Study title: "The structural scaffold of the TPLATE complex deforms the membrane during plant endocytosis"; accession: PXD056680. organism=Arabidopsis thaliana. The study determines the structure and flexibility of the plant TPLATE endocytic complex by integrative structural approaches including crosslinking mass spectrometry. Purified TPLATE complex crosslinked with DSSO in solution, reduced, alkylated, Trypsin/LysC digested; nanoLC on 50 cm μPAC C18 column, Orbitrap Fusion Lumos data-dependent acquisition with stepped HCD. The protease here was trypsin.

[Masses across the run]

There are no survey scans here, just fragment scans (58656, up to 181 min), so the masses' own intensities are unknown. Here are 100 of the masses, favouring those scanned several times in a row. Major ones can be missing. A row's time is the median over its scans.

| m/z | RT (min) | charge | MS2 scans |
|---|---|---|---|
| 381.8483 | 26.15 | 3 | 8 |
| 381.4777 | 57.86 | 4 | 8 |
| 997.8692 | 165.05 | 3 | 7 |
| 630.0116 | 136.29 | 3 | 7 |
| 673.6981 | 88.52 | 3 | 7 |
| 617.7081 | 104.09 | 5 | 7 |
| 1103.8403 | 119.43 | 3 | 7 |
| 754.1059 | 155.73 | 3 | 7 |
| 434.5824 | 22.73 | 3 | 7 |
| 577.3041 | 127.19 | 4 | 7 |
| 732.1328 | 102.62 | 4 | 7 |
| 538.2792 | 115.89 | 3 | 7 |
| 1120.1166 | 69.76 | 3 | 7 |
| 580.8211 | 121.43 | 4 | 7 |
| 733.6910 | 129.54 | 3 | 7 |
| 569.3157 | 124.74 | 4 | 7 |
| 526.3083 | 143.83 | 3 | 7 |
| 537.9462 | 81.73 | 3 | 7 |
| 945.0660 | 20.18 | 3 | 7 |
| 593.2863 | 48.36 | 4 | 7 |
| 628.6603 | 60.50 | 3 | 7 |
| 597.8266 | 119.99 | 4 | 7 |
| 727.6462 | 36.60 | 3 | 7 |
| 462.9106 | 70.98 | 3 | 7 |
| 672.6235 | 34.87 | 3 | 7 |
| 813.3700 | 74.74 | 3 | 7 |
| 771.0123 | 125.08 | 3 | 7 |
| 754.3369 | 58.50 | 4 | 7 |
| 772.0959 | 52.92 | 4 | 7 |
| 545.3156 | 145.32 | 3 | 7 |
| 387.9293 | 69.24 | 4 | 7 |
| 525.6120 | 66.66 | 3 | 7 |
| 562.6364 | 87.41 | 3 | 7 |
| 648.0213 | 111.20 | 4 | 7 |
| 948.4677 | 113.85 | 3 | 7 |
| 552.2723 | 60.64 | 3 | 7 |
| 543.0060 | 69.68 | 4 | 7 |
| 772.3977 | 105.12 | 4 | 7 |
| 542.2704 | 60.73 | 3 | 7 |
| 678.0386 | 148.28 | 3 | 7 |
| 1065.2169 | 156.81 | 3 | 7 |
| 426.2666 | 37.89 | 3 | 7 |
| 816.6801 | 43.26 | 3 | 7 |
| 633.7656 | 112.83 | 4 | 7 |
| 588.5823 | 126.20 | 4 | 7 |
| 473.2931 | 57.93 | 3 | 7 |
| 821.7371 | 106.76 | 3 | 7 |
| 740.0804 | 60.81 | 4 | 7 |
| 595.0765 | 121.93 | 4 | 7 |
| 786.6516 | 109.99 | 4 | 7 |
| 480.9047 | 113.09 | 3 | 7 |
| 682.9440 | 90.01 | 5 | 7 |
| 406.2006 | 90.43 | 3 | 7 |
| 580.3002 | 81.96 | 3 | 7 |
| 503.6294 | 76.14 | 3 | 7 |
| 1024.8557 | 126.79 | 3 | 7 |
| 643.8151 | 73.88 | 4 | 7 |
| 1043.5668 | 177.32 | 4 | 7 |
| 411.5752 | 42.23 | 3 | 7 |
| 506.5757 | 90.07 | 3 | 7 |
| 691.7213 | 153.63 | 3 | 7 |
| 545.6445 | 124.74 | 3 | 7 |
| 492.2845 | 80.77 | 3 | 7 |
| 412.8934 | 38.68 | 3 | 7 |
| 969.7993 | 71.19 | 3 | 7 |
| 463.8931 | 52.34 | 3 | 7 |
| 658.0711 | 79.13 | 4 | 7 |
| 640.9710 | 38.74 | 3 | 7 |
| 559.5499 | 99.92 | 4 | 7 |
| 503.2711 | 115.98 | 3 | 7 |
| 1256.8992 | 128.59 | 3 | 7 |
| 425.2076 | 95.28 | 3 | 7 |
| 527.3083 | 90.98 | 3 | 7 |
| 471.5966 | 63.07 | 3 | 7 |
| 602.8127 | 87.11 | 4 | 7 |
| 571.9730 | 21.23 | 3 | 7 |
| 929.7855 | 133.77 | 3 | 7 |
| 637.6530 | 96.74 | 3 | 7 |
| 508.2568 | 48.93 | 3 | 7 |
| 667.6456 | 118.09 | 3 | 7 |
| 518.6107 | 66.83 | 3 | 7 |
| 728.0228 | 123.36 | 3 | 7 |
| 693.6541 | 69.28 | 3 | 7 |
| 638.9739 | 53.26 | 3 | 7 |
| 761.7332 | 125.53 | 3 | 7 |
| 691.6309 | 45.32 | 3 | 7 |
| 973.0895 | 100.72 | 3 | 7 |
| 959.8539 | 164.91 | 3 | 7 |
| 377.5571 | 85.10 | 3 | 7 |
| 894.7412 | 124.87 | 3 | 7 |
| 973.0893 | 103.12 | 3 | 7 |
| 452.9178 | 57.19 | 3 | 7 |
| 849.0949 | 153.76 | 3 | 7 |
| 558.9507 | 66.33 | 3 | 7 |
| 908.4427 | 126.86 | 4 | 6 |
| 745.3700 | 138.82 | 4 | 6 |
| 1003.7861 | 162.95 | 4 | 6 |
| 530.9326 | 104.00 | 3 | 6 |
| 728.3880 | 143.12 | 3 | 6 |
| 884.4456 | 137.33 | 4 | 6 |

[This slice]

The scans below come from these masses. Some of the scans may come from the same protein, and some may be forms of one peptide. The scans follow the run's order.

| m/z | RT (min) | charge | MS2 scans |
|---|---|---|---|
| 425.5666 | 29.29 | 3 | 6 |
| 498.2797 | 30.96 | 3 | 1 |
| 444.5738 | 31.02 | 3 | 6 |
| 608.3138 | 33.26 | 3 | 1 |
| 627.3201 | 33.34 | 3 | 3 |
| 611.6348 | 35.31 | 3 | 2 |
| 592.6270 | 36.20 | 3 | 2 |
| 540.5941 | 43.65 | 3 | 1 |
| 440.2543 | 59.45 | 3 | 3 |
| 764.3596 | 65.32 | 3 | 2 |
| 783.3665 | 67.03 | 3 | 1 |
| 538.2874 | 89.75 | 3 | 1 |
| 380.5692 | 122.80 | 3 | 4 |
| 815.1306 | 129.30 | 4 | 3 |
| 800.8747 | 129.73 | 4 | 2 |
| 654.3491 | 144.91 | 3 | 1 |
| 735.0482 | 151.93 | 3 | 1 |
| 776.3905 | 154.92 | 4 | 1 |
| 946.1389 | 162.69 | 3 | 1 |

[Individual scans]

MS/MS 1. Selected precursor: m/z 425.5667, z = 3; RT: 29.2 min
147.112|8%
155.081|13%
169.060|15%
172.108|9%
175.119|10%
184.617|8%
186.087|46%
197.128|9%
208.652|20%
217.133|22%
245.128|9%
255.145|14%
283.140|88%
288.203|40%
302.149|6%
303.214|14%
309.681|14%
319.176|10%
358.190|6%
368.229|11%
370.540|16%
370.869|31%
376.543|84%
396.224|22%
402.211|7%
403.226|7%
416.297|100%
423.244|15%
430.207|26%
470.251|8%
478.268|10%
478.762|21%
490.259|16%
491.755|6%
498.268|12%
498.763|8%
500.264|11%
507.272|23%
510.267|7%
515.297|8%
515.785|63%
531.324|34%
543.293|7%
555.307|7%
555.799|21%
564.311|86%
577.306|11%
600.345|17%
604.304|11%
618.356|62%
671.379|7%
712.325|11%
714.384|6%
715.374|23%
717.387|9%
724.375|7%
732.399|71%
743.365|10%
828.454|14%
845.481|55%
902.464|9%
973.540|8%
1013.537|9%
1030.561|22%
Putative peptide: FPGQLNSDLRK
Confidence: 0.99
Source protein: Tubulin beta-4 chain (TUBB4, P24636) (or a close relative)
Peak annotations: 147.112 y1, 303.214 y2, 416.297 y3, 208.652 y3^2+, 531.324 y4, 618.356 y5, 309.681 y5^2+, 732.399 y6, 845.481 y7, 423.244 y7^2+, 973.540 y8, 1030.561 y9, 515.785 y9^2+, 564.311 y10^2+, 376.543 y10^3+, 245.128 b2, 302.149 b3, 430.207 b4, 543.293 b5, 600.345 y5-H2O, 714.384 y6-H2O, 715.374 y6-NH3, 358.190 y6-NH3^2+, 828.454 y7-NH3, 478.268 y8-H2O^2+, 478.762 y8-NH3^2+, 1013.537 y9-NH3, 507.272 y9-NH3^2+, 555.307 y10-H2O^2+, 217.133 a2, 402.211 a4, 515.297 a5, 155.081 PG internal, 186.087 GQ internal, 283.140 PGQ internal, 396.224 PGQL internal, 510.267 PGQLN internal

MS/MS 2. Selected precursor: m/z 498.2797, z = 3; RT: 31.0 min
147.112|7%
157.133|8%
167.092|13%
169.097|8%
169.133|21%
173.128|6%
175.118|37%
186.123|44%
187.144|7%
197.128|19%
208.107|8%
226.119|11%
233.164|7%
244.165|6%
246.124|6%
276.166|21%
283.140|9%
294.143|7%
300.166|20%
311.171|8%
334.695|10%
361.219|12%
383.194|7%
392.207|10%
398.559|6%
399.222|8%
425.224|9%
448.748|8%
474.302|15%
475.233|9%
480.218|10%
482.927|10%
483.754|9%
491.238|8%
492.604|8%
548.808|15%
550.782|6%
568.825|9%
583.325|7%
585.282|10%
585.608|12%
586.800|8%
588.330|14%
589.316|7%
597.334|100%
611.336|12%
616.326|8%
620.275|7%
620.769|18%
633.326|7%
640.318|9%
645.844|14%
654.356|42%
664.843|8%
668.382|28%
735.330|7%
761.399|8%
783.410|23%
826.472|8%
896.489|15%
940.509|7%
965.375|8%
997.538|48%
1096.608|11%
Putative peptide: GKNPVTLDH[+57.0215]LSVR
Confidence: 0.90
Source protein: Small nuclear ribonucleoprotein SmD1b (SMD1B, Q9SY09)
Peak annotations: 175.118 y1, 361.219 y3, 474.302 y4, 668.382 y5, 334.695 y5^2+, 783.410 y6, 392.207 y6^2+, 896.489 y7, 448.748 y7^2+, 997.538 y8, 1096.608 y9, 548.808 y9^2+, 398.559 y10^3+, 654.356 y11^2+, 186.123 b2, 300.166 b3, 597.334 b6, 588.330 y10-H2O^2+, 645.844 y11-NH3^2+, 169.097 b2-NH3, 283.140 b3-NH3, 492.604 parent-NH3^3+, 169.133 PV-CO internal, 197.128 PV internal, 311.171 NPV internal

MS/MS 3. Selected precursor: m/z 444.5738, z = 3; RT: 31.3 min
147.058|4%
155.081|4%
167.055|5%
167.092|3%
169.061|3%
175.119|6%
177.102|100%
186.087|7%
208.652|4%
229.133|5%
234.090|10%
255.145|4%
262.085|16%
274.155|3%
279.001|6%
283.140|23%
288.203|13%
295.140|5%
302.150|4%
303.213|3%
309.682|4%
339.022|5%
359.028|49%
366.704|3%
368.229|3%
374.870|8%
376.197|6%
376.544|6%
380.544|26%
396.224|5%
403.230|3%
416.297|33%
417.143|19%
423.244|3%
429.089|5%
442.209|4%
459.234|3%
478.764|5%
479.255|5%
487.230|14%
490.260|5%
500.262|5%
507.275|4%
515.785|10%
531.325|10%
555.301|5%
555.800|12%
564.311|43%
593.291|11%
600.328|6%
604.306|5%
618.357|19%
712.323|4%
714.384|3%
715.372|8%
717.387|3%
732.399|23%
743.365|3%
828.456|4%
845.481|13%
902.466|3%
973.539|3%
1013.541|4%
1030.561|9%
Relative to scan 1, this peptide measures about 57.02 Da heavier. Recurring here: that scan's y6, y7, y7^2+, y8, y9, y9^2+, y10^2+ and y10^3+. Shifted by that mass: that scan's b2 to 302.150, b4 to 487.230.
Putative peptide: [+57.0215]-FPGQLNSDLRK
Confidence: 0.90
Source protein: Tubulin beta-4 chain (TUBB4, P24636) (or a close relative)
Peak annotations: 303.213 y2, 416.297 y3, 208.652 y3^2+, 531.325 y4, 618.357 y5, 309.682 y5^2+, 732.399 y6, 366.704 y6^2+, 845.481 y7, 423.244 y7^2+, 973.539 y8, 1030.561 y9, 515.785 y9^2+, 564.311 y10^2+, 376.544 y10^3+, 302.150 b2, 487.230 b4, 714.384 y6-H2O, 715.372 y6-NH3, 828.456 y7-NH3, 478.764 y8-NH3^2+, 1013.541 y9-NH3, 507.275 y9-NH3^2+, 555.301 y10-H2O^2+, 555.800 y10-NH3^2+, 177.102 a1, 274.155 a2, 459.234 a4, 155.081 PG internal, 186.087 GQ internal, 283.140 PGQ internal, 396.224 PGQL internal

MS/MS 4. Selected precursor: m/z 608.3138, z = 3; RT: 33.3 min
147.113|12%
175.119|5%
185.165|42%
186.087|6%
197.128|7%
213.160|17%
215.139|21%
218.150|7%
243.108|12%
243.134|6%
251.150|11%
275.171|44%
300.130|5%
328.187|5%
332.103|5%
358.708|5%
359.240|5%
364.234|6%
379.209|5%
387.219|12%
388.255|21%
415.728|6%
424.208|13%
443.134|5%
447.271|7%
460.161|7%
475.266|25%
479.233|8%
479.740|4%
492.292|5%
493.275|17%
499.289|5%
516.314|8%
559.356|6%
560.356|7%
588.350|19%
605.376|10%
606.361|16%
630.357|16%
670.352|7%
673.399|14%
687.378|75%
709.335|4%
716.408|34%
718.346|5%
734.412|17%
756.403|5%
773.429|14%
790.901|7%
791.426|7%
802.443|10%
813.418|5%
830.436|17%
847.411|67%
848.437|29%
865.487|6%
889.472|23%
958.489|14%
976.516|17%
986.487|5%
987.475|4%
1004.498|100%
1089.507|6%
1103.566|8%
Putative peptide: EILHIQGGQC[+57.0215]GNQIGAK
Confidence: 0.99
Source protein: Tubulin beta-4 chain (TUBB4, P24636) (or a close relative)
Peak annotations: 147.113 y1, 218.150 y2, 275.171 y3, 388.255 y4, 516.314 y5, 630.357 y6, 687.378 y7, 847.411 y8, 424.208 y8^2+, 1089.507 y11, 790.901 y15^2+, 243.134 b2, 493.275 b4, 606.361 b5, 734.412 b6, 976.516 b9, 718.346 b13^2+, 499.289 y5-NH3, 670.352 y7-NH3, 475.266 b4-H2O, 588.350 b5-H2O, 716.408 b6-H2O, 358.708 b6-H2O^2+, 773.429 b7-H2O, 387.219 b7-H2O^2+, 415.728 b8-H2O^2+, 709.335 b13-H2O^2+, 215.139 a2, 186.087 QG internal, 243.108 NQ internal, 251.150 LH internal, 300.130 GNQ internal, 332.103 C[+57.0215]GN internal, 364.234 ILH internal, 379.209 HIQ internal, 460.161 QC[+57.0215]GN internal, 492.292 LHIQ internal

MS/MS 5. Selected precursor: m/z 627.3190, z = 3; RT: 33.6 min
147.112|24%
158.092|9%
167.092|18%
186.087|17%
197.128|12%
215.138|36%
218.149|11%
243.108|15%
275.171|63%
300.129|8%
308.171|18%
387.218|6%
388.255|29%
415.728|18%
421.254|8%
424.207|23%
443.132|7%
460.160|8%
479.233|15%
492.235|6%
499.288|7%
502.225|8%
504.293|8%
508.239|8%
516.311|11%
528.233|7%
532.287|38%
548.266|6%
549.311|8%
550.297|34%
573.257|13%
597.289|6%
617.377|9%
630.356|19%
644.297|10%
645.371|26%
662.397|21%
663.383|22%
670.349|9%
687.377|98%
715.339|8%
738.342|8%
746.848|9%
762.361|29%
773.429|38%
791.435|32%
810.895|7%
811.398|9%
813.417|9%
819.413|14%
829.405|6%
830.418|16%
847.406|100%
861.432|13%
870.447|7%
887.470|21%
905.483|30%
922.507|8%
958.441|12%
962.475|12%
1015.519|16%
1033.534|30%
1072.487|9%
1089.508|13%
Compared with scan 4, this peptide measures about 57.02 Da heavier. The peaks in common include scan 4's y3, y4, y5, y6, y7, y8, y8^2+ and y11. Moved by the same mass, divided by the ion's charge: scan 4's b4 to 550.297, b5 to 663.383, b6 to 791.435, b9 to 1033.534, b13^2+ to 746.848.
Putative peptide: EILH[+57.0215]IQGGQC[+57.0215]GNQIGAK
Confidence: 0.70
Source protein: Tubulin beta-4 chain (TUBB4, P24636) (or a close relative), if the peptide is right
Peak annotations: 147.112 y1, 218.149 y2, 275.171 y3, 388.255 y4, 516.311 y5, 630.356 y6, 687.377 y7, 847.406 y8, 424.207 y8^2+, 1089.508 y11, 819.413 y15^2+, 550.297 b4, 663.383 b5, 791.435 b6, 905.483 b8, 1033.534 b9, 597.289 b10^2+, 746.848 b13^2+, 499.288 y5-NH3, 670.349 y7-NH3, 958.441 y9-NH3, 1072.487 y11-NH3, 810.895 y15-NH3^2+, 532.287 b4-H2O, 645.371 b5-H2O, 773.429 b6-H2O, 387.218 b6-H2O^2+, 415.728 b7-H2O^2+, 887.470 b8-H2O, 738.342 b13-NH3^2+, 215.138 a2, 158.092 QG-CO internal, 186.087 QG internal, 243.108 NQ internal, 300.129 GNQ internal, 308.171 LH[+57.0215] internal, 421.254 ILH[+57.0215] internal, 460.160 QC[+57.0215]GN internal, 549.311 LH[+57.0215]IQ internal, 811.398 y15-NH3^2+ iso1

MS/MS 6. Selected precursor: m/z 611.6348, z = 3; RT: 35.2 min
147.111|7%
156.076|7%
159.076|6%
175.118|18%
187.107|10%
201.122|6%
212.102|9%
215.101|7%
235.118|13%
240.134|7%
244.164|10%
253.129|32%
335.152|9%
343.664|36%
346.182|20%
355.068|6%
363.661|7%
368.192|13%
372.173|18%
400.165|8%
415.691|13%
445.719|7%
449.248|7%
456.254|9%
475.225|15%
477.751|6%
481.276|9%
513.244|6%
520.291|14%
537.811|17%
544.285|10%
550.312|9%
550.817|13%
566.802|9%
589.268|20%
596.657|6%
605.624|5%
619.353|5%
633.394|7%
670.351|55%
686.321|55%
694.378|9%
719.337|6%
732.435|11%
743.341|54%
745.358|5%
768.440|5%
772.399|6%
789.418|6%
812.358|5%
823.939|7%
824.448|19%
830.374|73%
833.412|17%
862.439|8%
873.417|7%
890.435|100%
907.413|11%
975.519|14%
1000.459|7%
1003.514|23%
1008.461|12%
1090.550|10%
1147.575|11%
Putative peptide: RLE[+57.0215]VDYGLSGPNEGNR
Confidence: 0.35
Lower-ranked matches: [+57.0215]-RLEVDYGLSGPNEGNR, 0.30
Source protein: Protein RRC1 (RRC1, Q9C5J3), if the peptide is right
Peak annotations (best match): 175.118 y1, 346.182 y3, 475.225 y4, 589.268 y5, 686.321 y6, 343.664 y6^2+, 743.341 y7, 372.173 y7^2+, 830.374 y8, 415.691 y8^2+, 456.254 b3, 670.351 b5, 833.412 b6, 890.435 b7, 445.719 b7^2+, 1003.514 b8, 1090.550 b9, 1147.575 b10, 335.152 y6-NH3^2+, 363.661 y7-NH3^2+, 812.358 y8-H2O, 873.417 b7-NH3, 862.439 a7, 975.519 a8, 605.624 parent-H2O^3+, 187.107 VD-CO internal, 201.122 LS internal, 212.102 PN internal, 215.101 VD internal

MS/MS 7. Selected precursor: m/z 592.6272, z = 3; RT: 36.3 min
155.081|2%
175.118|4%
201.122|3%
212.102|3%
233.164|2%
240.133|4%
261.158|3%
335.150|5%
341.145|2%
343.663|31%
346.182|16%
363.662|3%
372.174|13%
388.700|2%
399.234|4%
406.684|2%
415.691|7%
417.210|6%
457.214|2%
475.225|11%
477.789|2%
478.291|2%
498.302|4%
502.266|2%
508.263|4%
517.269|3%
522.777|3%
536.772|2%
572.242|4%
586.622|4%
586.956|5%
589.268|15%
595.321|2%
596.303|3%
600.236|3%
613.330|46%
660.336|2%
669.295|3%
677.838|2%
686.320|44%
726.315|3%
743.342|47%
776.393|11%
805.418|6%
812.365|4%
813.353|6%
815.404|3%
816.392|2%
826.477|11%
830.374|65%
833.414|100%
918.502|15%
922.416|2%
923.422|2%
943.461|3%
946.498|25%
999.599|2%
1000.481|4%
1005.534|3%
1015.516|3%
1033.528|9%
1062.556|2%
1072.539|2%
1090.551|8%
Putative peptide: RLEVDYGLSGPNEGNR
Confidence: 0.99
Source protein: Protein RRC1 (RRC1, Q9C5J3)
Peak annotations: 175.118 y1, 346.182 y3, 475.225 y4, 589.268 y5, 686.320 y6, 343.663 y6^2+, 743.342 y7, 372.174 y7^2+, 830.374 y8, 415.691 y8^2+, 943.461 y9, 1000.481 y10, 399.234 b3, 498.302 b4, 613.330 b5, 776.393 b6, 388.700 b6^2+, 833.414 b7, 417.210 b7^2+, 946.498 b8, 1033.528 b9, 517.269 b9^2+, 1090.551 b10, 457.214 y4-H2O, 572.242 y5-NH3, 669.295 y6-NH3, 335.150 y6-NH3^2+, 726.315 y7-NH3, 363.662 y7-NH3^2+, 812.365 y8-H2O, 813.353 y8-NH3, 406.684 y8-H2O^2+, 595.321 b5-H2O, 596.303 b5-NH3, 815.404 b7-H2O, 816.392 b7-NH3, 1015.516 b9-H2O, 508.263 b9-H2O^2+, 1072.539 b10-H2O, 536.772 b10-H2O^2+, 805.418 a7, 918.502 a8, 1005.534 a9, 1062.556 a10, 586.622 parent-H2O^3+, 586.956 parent-NH3^3+, 155.081 GP internal, 201.122 LS internal, 212.102 PN internal, 341.145 PNE internal

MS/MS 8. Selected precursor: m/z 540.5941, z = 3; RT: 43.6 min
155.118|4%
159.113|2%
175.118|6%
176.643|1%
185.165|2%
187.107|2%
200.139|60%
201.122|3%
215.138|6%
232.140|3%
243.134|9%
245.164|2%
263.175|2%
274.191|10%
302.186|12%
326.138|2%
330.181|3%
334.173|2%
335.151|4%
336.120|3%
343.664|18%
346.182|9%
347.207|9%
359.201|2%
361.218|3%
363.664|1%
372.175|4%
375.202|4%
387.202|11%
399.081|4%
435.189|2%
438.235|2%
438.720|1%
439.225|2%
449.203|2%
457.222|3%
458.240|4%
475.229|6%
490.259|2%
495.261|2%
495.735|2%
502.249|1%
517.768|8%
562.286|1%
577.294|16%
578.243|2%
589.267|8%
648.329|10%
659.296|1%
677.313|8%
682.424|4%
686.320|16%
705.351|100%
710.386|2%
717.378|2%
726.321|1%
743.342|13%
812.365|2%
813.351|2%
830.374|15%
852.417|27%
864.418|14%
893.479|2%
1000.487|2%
Relative to scan 7, this peptide measures about 156.10 Da lighter. Shared peaks include scan 7's y4, y5, y6, y6^2+, y7, y7^2+, y8 and y10. Moved by the same mass: that scan's b3 to 243.134 (b2 here), b7 to 677.313 (b6 here).
Putative peptide: LEVDYGLSGPNEGNR
Confidence: 0.99
Source protein: Protein RRC1 (RRC1, Q9C5J3)
Peak annotations: 175.118 y1, 346.182 y3, 475.229 y4, 589.267 y5, 686.320 y6, 343.664 y6^2+, 743.342 y7, 372.175 y7^2+, 830.374 y8, 1000.487 y10, 243.134 b2, 677.313 b6, 335.151 y6-NH3^2+, 726.321 y7-NH3, 363.664 y7-NH3^2+, 812.365 y8-H2O, 813.351 y8-NH3, 659.296 b6-H2O, 215.138 a2, 334.173 YGL internal, 336.120 DYG internal, 435.189 VDYG internal, 449.203 DYGL internal

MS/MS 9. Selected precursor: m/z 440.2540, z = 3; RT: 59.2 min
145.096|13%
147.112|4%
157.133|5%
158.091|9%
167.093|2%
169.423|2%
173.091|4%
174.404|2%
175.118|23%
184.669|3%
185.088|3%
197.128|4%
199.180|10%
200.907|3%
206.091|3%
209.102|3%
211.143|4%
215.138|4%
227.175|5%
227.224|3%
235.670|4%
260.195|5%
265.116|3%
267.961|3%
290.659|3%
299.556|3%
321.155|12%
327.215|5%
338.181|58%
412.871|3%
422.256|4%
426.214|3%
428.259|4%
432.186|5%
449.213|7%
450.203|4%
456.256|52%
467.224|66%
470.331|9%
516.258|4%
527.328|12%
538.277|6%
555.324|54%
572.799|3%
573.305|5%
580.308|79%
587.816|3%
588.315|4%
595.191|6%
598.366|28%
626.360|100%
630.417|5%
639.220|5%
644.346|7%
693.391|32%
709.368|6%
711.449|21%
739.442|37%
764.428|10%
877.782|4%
Putative peptide: [+57.0215]-RIEVALIEYR
Confidence: 0.60
Lower-ranked matches: RIE[+57.0215]VALIEYR, 0.05
Source protein: Protein RRC1 (RRC1, Q9C5J3), if the peptide is right
Peak annotations (best match): 175.118 y1, 338.181 y2, 467.224 y3, 580.308 y4, 290.659 y4^2+, 693.391 y5, 764.428 y6, 327.215 b2, 456.256 b3, 555.324 b4, 626.360 b5, 739.442 b6, 158.091 y1-NH3, 321.155 y2-NH3, 449.213 y3-H2O, 428.259 a3, 527.328 a4, 598.366 a5, 711.449 a6, 199.180 LI-CO internal, 227.175 LI internal

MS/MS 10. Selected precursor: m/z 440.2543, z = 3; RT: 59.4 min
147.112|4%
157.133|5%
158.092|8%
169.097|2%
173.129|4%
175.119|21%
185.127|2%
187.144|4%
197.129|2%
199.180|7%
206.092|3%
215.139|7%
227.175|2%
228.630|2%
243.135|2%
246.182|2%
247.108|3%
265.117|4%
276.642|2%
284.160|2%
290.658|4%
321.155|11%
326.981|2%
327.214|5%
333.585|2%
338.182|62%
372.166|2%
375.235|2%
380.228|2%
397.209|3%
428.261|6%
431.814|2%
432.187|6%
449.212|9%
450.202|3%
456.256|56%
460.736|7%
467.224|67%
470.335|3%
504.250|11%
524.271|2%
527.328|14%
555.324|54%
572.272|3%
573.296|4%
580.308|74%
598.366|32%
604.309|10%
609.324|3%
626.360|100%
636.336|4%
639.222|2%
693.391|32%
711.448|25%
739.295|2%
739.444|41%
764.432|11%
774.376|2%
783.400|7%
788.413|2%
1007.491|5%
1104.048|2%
Putative peptide: [+57.0215]-RIEVALIEYR
Confidence: 0.65
Source protein: Protein RRC1 (RRC1, Q9C5J3), if the peptide is right
Peak annotations: 175.119 y1, 338.182 y2, 467.224 y3, 580.308 y4, 290.658 y4^2+, 693.391 y5, 764.432 y6, 327.214 b2, 456.256 b3, 228.630 b3^2+, 555.324 b4, 626.360 b5, 739.444 b6, 158.092 y1-NH3, 321.155 y2-NH3, 449.212 y3-H2O, 450.202 y3-NH3, 428.261 a3, 527.328 a4, 598.366 a5, 711.448 a6, 157.133 AL-CO internal, 185.127 AL internal, 199.180 LI-CO internal, 215.139 IE-CO internal, 227.175 LI internal, 243.135 IE internal

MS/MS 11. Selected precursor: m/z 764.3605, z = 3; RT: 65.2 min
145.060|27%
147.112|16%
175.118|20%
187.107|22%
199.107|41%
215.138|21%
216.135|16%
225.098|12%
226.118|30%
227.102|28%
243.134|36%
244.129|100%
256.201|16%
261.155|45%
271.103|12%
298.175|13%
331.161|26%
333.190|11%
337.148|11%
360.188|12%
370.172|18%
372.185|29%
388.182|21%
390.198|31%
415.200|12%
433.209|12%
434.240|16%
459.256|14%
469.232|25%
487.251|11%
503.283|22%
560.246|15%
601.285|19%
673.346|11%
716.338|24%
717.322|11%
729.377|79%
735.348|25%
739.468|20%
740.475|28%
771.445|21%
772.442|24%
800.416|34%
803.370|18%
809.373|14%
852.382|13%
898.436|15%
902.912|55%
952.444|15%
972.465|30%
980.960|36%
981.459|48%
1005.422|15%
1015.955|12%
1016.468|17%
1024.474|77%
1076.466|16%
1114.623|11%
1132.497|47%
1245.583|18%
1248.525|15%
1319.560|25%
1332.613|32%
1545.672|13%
Putative peptide: SGVSGVTSFHSIC[+57.0215]GDAPEIENK
Confidence: 0.99
Source protein: Protein RRC1 (RRC1, Q9C5J3)
Peak annotations: 147.112 y1, 261.155 y2, 390.198 y3, 503.283 y4, 729.377 y6, 800.416 y7, 972.465 y9, 1132.497 y10, 1245.583 y11, 1332.613 y12, 735.348 y13^2+, 852.382 y15^2+, 902.912 y16^2+, 952.444 y17^2+, 980.960 y18^2+, 1024.474 y19^2+, 716.338 y20^3+, 145.060 b2, 244.129 b3, 331.161 b4, 388.182 b5, 487.251 b6, 1015.955 b20^2+, 372.185 y3-H2O, 226.118 b3-H2O, 370.172 b5-H2O, 216.135 a3, 360.188 a5, 459.256 a6, 187.107 VS internal, 199.107 PE-CO internal, 215.138 EI-CO internal, 225.098 HS internal, 227.102 PE internal, 243.134 EI internal, 469.232 PEIE internal, 981.459 y18^2+ iso1

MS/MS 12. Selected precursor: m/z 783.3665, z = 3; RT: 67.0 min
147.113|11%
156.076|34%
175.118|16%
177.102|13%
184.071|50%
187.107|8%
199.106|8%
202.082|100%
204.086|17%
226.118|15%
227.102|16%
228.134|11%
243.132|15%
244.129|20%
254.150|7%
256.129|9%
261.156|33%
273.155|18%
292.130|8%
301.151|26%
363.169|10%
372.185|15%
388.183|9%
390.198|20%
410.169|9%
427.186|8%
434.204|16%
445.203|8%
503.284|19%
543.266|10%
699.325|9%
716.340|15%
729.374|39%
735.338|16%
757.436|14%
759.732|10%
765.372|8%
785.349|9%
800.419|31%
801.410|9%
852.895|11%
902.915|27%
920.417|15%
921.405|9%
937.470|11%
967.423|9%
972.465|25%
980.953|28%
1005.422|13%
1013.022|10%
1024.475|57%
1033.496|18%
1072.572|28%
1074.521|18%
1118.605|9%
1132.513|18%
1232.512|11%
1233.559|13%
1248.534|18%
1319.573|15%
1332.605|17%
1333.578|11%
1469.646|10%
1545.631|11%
Relative to scan 11, the neutral mass is about 57.02 Da heavier. The peaks in common include scan 11's y7, y9, y12, y13^2+, y16^2+, y18^2+, y19^2+ and y20^3+. Shifted by that mass: that scan's b2 to 202.082, b3 to 301.151, b4 to 388.183, b5 to 445.203.
Putative peptide: [+57.0215]-SGVSGVTSFHSIC[+57.0215]GDAPEIENK
Confidence: 0.75
Source protein: Protein RRC1 (RRC1, Q9C5J3), if the peptide is right
Peak annotations: 147.113 y1, 261.156 y2, 390.198 y3, 503.284 y4, 729.374 y6, 800.419 y7, 972.465 y9, 1332.605 y12, 735.338 y13^2+, 902.915 y16^2+, 980.953 y18^2+, 1024.475 y19^2+, 716.340 y20^3+, 202.082 b2, 301.151 b3, 388.183 b4, 445.203 b5, 244.129 y2-NH3, 372.185 y3-H2O, 184.071 b2-H2O, 273.155 a3, 187.107 VS internal, 199.106 PE-CO internal, 227.102 PE internal, 243.132 EI internal

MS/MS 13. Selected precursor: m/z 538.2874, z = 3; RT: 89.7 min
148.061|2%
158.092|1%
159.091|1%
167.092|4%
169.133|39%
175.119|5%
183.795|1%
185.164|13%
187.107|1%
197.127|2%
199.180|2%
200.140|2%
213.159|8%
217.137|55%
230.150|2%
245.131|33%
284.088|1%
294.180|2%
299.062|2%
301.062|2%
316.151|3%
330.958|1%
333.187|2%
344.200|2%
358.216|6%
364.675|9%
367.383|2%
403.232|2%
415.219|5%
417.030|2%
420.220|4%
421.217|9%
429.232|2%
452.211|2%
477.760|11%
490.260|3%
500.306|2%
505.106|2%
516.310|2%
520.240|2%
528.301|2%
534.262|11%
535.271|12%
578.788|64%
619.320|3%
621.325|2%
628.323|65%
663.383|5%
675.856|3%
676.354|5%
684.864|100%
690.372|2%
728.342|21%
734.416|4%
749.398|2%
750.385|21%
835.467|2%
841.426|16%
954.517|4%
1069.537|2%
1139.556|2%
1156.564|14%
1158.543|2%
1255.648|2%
Putative peptide: LMLVSDILH[+57.0215]NSSAR
Confidence: 0.90
Source protein: Protein RRC1 (RRC1, Q9C5J3) (or a close relative)
Peak annotations: 175.119 y1, 333.187 y3, 420.220 y4, 534.262 y5, 728.342 y6, 364.675 y6^2+, 841.426 y7, 421.217 y7^2+, 954.517 y8, 477.760 y8^2+, 1069.537 y9, 535.271 y9^2+, 1156.564 y10, 578.788 y10^2+, 1255.648 y11, 628.323 y11^2+, 684.864 y12^2+, 750.385 y13^2+, 245.131 b2, 358.216 b3, 158.092 y1-NH3, 619.320 y11-H2O^2+, 675.856 y12-H2O^2+, 676.354 y12-NH3^2+, 217.137 a2, 185.164 LV-CO internal, 187.107 VS internal, 213.159 LV internal, 316.151 SDI internal, 344.200 MLV internal, 415.219 LVSD internal, 429.232 SDIL internal

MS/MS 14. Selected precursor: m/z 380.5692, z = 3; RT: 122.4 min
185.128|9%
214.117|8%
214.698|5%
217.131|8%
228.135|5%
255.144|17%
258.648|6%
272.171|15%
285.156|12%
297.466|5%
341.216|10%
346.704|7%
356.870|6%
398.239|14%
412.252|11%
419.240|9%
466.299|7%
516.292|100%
Putative peptide: LAVNLIPFPR
Confidence: 0.99
Source protein: Tubulin beta-4 chain (TUBB4, P24636) (or a close relative)
Peak annotations: 272.171 y2, 419.240 y3, 516.292 y4, 258.648 y4^2+, 185.128 b2, 398.239 b4, 255.144 y2-NH3, 214.117 VN internal, 228.135 NL internal, 285.156 AVN internal, 341.216 NLI internal

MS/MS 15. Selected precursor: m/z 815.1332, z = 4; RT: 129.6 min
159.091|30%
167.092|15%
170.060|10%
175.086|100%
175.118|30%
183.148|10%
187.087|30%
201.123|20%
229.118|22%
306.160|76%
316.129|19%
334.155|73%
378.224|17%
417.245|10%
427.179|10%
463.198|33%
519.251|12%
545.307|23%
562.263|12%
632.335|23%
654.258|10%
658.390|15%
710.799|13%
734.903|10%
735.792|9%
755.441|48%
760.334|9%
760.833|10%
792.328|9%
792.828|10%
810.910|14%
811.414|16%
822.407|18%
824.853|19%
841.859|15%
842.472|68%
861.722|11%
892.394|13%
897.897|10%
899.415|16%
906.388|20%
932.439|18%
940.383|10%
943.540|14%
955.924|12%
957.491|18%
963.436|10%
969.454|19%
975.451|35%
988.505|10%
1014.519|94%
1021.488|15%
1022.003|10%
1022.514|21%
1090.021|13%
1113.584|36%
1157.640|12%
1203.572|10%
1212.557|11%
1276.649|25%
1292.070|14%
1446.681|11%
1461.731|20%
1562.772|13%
Putative peptide: FWEVIC[+57.0215]DEHGIDH[+57.0215]TGQYVGDSPLQLER
Confidence: 0.55
Lower-ranked matches: FWEVIC[+57.0215]DEH[+57.0215]GIDHTGQYVGDSPLQLER, 0.10; FWEVIC[+57.0215]DEHGID[+57.0215]HTGQYVGDSPLQLER, 0.05
Source protein: Tubulin beta-4 chain (TUBB4, P24636), if the peptide is right
Peak annotations (best match): 175.118 y1, 417.245 y3, 545.307 y4, 658.390 y5, 755.441 y6, 378.224 y6^2+, 842.472 y7, 957.491 y8, 1014.519 y9, 1113.584 y10, 1276.649 y11, 1461.731 y13, 1562.772 y14, 1021.488 y18^2+, 1090.021 y19^2+, 1292.070 y22^2+, 861.722 y22^3+, 899.415 y23^3+, 932.439 y24^3+, 975.451 y25^3+, 334.155 b2, 463.198 b3, 562.263 b4, 306.160 a2, 201.123 EV-CO internal, 229.118 EV internal, 316.129 WE internal, 159.091 imm. W

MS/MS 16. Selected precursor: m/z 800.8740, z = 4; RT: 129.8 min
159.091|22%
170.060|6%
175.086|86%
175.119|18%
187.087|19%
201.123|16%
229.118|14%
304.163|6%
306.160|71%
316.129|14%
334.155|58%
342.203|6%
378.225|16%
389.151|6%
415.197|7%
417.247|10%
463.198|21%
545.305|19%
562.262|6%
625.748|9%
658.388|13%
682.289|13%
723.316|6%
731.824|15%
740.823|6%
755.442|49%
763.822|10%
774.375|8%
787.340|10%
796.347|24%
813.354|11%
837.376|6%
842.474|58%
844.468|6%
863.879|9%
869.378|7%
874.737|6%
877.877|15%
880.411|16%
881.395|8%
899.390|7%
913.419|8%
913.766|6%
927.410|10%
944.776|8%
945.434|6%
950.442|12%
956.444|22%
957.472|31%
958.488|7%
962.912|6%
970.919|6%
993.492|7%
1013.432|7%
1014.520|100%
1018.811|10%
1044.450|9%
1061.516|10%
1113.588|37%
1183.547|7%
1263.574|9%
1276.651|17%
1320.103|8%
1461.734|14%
Putative peptide: FWEVIC[+57.0215]DEHGIDHTGQYVGDSPLQLER
Confidence: 0.99
Source protein: Tubulin beta-4 chain (TUBB4, P24636)
Peak annotations: 175.119 y1, 304.163 y2, 417.247 y3, 545.305 y4, 658.388 y5, 755.442 y6, 378.225 y6^2+, 842.474 y7, 1014.520 y9, 1113.588 y10, 1276.651 y11, 1461.734 y13, 1061.516 y19^2+, 1183.547 y21^2+, 1263.574 y22^2+, 1320.103 y23^2+, 880.411 y23^3+, 956.444 y25^3+, 334.155 b2, 463.198 b3, 562.262 b4, 962.912 b16^2+, 1044.450 b17^2+, 306.160 a2, 201.123 EV-CO internal, 229.118 EV internal, 316.129 WE internal, 342.203 EVI internal, 389.151 IC[+57.0215]D internal, 415.197 WEV internal, 159.091 imm. W

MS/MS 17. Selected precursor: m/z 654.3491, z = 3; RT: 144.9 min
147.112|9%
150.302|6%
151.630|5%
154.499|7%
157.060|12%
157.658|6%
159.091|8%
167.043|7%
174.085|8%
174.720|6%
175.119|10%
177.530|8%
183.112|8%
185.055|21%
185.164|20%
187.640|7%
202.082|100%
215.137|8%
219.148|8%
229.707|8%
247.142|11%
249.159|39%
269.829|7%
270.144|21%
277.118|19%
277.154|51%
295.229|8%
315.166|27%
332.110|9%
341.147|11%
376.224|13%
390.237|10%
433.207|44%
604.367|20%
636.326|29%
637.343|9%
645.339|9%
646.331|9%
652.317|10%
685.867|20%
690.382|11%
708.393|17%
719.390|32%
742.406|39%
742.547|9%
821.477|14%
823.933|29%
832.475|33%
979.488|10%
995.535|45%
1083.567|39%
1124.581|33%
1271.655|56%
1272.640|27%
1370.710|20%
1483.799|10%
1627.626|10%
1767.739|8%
Putative peptide: SNLYLVFEYLDTDLKK
Confidence: 0.99
Source protein: Cyclin-dependent kinase B1-1 (CDKB1-1, P25859) (or a close relative)
Peak annotations: 147.112 y1, 604.367 y5, 719.390 y6, 832.475 y7, 995.535 y8, 1124.581 y9, 1271.655 y10, 636.326 y10^2+, 1370.710 y11, 685.867 y11^2+, 1483.799 y12, 742.406 y12^2+, 823.933 y13^2+, 202.082 b2, 315.166 b3, 690.382 b6, 185.055 b2-NH3, 174.085 a2, 219.148 VF-CO internal, 247.142 VF internal, 249.159 LY-CO internal, 277.118 FE internal, 277.154 LY internal, 332.110 DTD internal, 376.224 YLV internal, 390.237 LYL internal

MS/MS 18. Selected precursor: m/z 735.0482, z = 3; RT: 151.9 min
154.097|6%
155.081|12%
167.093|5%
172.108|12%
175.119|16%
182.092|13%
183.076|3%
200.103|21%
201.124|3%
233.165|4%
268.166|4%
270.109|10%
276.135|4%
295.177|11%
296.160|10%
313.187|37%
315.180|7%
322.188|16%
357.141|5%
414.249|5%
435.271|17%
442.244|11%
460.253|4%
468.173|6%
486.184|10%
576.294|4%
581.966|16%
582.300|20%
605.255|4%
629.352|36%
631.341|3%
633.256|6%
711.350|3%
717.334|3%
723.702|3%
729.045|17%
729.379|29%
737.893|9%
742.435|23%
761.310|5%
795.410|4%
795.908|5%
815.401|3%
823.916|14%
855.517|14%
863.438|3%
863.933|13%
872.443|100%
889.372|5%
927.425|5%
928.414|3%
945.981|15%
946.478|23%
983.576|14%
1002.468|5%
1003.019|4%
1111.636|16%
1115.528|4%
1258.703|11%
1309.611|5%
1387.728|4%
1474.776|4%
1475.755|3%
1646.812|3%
Putative peptide: QALFPGDSEFQQLLH[+57.0215]IFR
Confidence: 0.90
Source protein: Cyclin-dependent kinase B1-1 (CDKB1-1, P25859) (or a close relative)
Peak annotations: 175.119 y1, 322.188 y2, 435.271 y3, 629.352 y4, 315.180 y4^2+, 742.435 y5, 855.517 y6, 983.576 y7, 1111.636 y8, 1258.703 y9, 1474.776 y11, 737.893 y11^2+, 795.410 y12^2+, 823.916 y13^2+, 872.443 y14^2+, 945.981 y15^2+, 200.103 b2, 313.187 b3, 460.253 b4, 815.401 y13-NH3^2+, 863.438 y14-H2O^2+, 863.933 y14-NH3^2+, 182.092 b2-H2O, 183.076 b2-NH3, 295.177 b3-H2O, 296.160 b3-NH3, 442.244 b4-H2O, 711.350 b7-H2O, 927.425 b9-H2O, 172.108 a2, 729.045 parent-H2O^3+, 155.081 PG internal, 270.109 PGD internal, 276.135 FQ internal, 357.141 PGDS internal, 486.184 PGDSE internal, 729.379 parent-H2O^3+ iso1, 795.908 y12^2+ iso1, 946.478 y15^2+ iso1

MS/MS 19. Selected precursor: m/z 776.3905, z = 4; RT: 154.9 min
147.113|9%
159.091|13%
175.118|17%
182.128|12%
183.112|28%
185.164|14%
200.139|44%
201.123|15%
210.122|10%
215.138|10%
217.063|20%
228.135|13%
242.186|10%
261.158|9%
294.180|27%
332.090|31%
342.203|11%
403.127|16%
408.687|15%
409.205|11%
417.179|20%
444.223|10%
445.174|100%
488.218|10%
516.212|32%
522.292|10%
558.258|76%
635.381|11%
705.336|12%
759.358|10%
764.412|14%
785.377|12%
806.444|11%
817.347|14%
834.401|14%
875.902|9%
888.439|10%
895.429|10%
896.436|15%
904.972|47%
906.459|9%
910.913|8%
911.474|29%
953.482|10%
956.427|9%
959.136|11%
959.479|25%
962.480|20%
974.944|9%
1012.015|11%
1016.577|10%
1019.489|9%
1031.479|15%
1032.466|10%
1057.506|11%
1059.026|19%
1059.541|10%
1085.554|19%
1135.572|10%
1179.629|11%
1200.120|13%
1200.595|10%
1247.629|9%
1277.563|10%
Putative peptide: QVPDHQEVFVDPSRDESLIFELLDFK
Confidence: 0.99
Source protein: At1g69680/T6C23_12 (At1g69680, Q94C15)
Peak annotations: 147.113 y1, 294.180 y2, 409.205 y3, 522.292 y4, 635.381 y5, 764.412 y6, 911.474 y7, 904.972 y15^2+, 962.480 y16^2+, 1012.015 y17^2+, 1085.554 y18^2+, 888.439 y22^3+, 959.136 y24^3+, 228.135 b2, 705.336 b6, 953.482 y16-H2O^2+, 210.122 b2-H2O, 817.347 b7-NH3, 408.687 b7-H2O^2+, 1277.563 b11-NH3, 974.944 b17-NH3^2+, 1031.479 b18-NH3^2+, 200.139 a2, 342.203 LLD internal, 959.479 y24^3+ iso1

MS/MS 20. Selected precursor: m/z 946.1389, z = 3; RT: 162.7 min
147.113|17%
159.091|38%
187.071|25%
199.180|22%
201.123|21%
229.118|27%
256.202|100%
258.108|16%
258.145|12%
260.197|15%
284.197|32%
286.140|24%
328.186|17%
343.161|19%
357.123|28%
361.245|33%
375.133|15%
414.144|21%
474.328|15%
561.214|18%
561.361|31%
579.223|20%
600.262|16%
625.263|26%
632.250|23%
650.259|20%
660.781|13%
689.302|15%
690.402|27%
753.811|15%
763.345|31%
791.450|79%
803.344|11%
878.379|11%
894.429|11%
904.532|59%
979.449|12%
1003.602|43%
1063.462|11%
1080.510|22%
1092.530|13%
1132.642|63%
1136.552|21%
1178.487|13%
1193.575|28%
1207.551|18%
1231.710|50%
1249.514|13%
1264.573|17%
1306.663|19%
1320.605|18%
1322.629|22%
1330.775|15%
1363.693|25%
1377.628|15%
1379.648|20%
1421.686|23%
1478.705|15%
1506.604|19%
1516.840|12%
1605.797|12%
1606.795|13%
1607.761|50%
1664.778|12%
Putative peptide: [+43.0058]-EAMGFALDNADAAGEVVEVLTESLTLK
Confidence: 0.25
Source protein: Protein RRC1 (RRC1, Q9C5J3), if the peptide is right
Peak annotations: 147.113 y1, 260.197 y2, 361.245 y3, 474.328 y4, 561.361 y5, 690.402 y6, 791.450 y7, 904.532 y8, 1003.602 y9, 1132.642 y10, 1231.710 y11, 1330.775 y12, 1516.840 y14, 375.133 b3, 579.223 b5, 650.259 b6, 763.345 b7, 878.379 b8, 1063.462 b10, 1178.487 b11, 1249.514 b12, 1506.604 b15, 357.123 b3-H2O, 414.144 b4-H2O, 561.214 b5-H2O, 632.250 b6-H2O, 187.071 AD internal, 201.123 SL internal, 229.118 LD internal, 258.108 ADA internal, 286.140 GEV internal, 328.186 EVV internal, 343.161 LDN internal

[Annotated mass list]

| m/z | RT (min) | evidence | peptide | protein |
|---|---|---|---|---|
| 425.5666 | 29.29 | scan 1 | FPGQLNSDLRK | TUBB4 (or a close relative) |
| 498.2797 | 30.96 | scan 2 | GKNPVTLDH[+57.0215]LSVR | SMD1B |
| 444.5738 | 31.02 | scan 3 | [+57.0215]-FPGQLNSDLRK | TUBB4 (or a close relative) |
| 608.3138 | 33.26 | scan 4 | EILHIQGGQC[+57.0215]GNQIGAK | TUBB4 (or a close relative) |
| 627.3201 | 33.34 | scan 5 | EILH[+57.0215]IQGGQC[+57.0215]GNQIGAK (uncertain) | TUBB4 (or a close relative), if the peptide is right |
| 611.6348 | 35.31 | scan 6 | RLE[+57.0215]VDYGLSGPNEGNR (only a guess) | RRC1, if the peptide is right |
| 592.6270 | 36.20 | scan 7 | RLEVDYGLSGPNEGNR | RRC1 |
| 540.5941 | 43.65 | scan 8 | LEVDYGLSGPNEGNR | RRC1 |
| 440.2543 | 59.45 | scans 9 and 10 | [+57.0215]-RIEVALIEYR (uncertain) | RRC1, if the peptide is right |
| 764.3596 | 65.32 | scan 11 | SGVSGVTSFHSIC[+57.0215]GDAPEIENK | RRC1 |
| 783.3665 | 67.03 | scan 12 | [+57.0215]-SGVSGVTSFHSIC[+57.0215]GDAPEIENK (uncertain) | RRC1, if the peptide is right |
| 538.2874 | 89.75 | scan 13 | LMLVSDILH[+57.0215]NSSAR | RRC1 (or a close relative) |
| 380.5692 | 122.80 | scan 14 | LAVNLIPFPR | TUBB4 (or a close relative) |
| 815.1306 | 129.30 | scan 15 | FWEVIC[+57.0215]DEHGIDH[+57.0215]TGQYVGDSPLQLER (uncertain) | TUBB4, if the peptide is right |
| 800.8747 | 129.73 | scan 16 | FWEVIC[+57.0215]DEHGIDHTGQYVGDSPLQLER | TUBB4 |
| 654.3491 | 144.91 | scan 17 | SNLYLVFEYLDTDLKK | CDKB1-1 (or a close relative) |
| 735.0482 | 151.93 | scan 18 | QALFPGDSEFQQLLH[+57.0215]IFR | CDKB1-1 (or a close relative) |
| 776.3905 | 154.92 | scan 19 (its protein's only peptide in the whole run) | QVPDHQEVFVDPSRDESLIFELLDFK | At1g69680/T6C23_12 (Q94C15) (rests on one peptide) |
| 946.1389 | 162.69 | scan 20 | [+43.0058]-EAMGFALDNADAAGEVVEVLTESLTLK (only a guess) | RRC1, if the peptide is right |

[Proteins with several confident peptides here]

- Scans 1, 3, 4, 14 and 16: 4 peptides of Tubulin beta-4 chain (TUBB4, P24636). These scans cover residues 3-46 and 242-262 of its 444 residues. 3 of the peptides could also come from a close relative. Scans 5 and 15 may belong here too.
- Scans 7, 8, 11 and 13: 4 peptides of Protein RRC1 (RRC1, Q9C5J3). These scans cover residues 498-511, 581-602 and 834-849 of its 946 residues. 1 of the peptides could also come from a close relative. Scans 6, 9, 10, 12 and 20 may belong here too.
- Scans 17 and 18: 2 peptides of Cyclin-dependent kinase B1-1 (CDKB1-1, P25859). These scans cover residues 85-100 and 216-233 of its 309 residues. Each could also come from a close relative.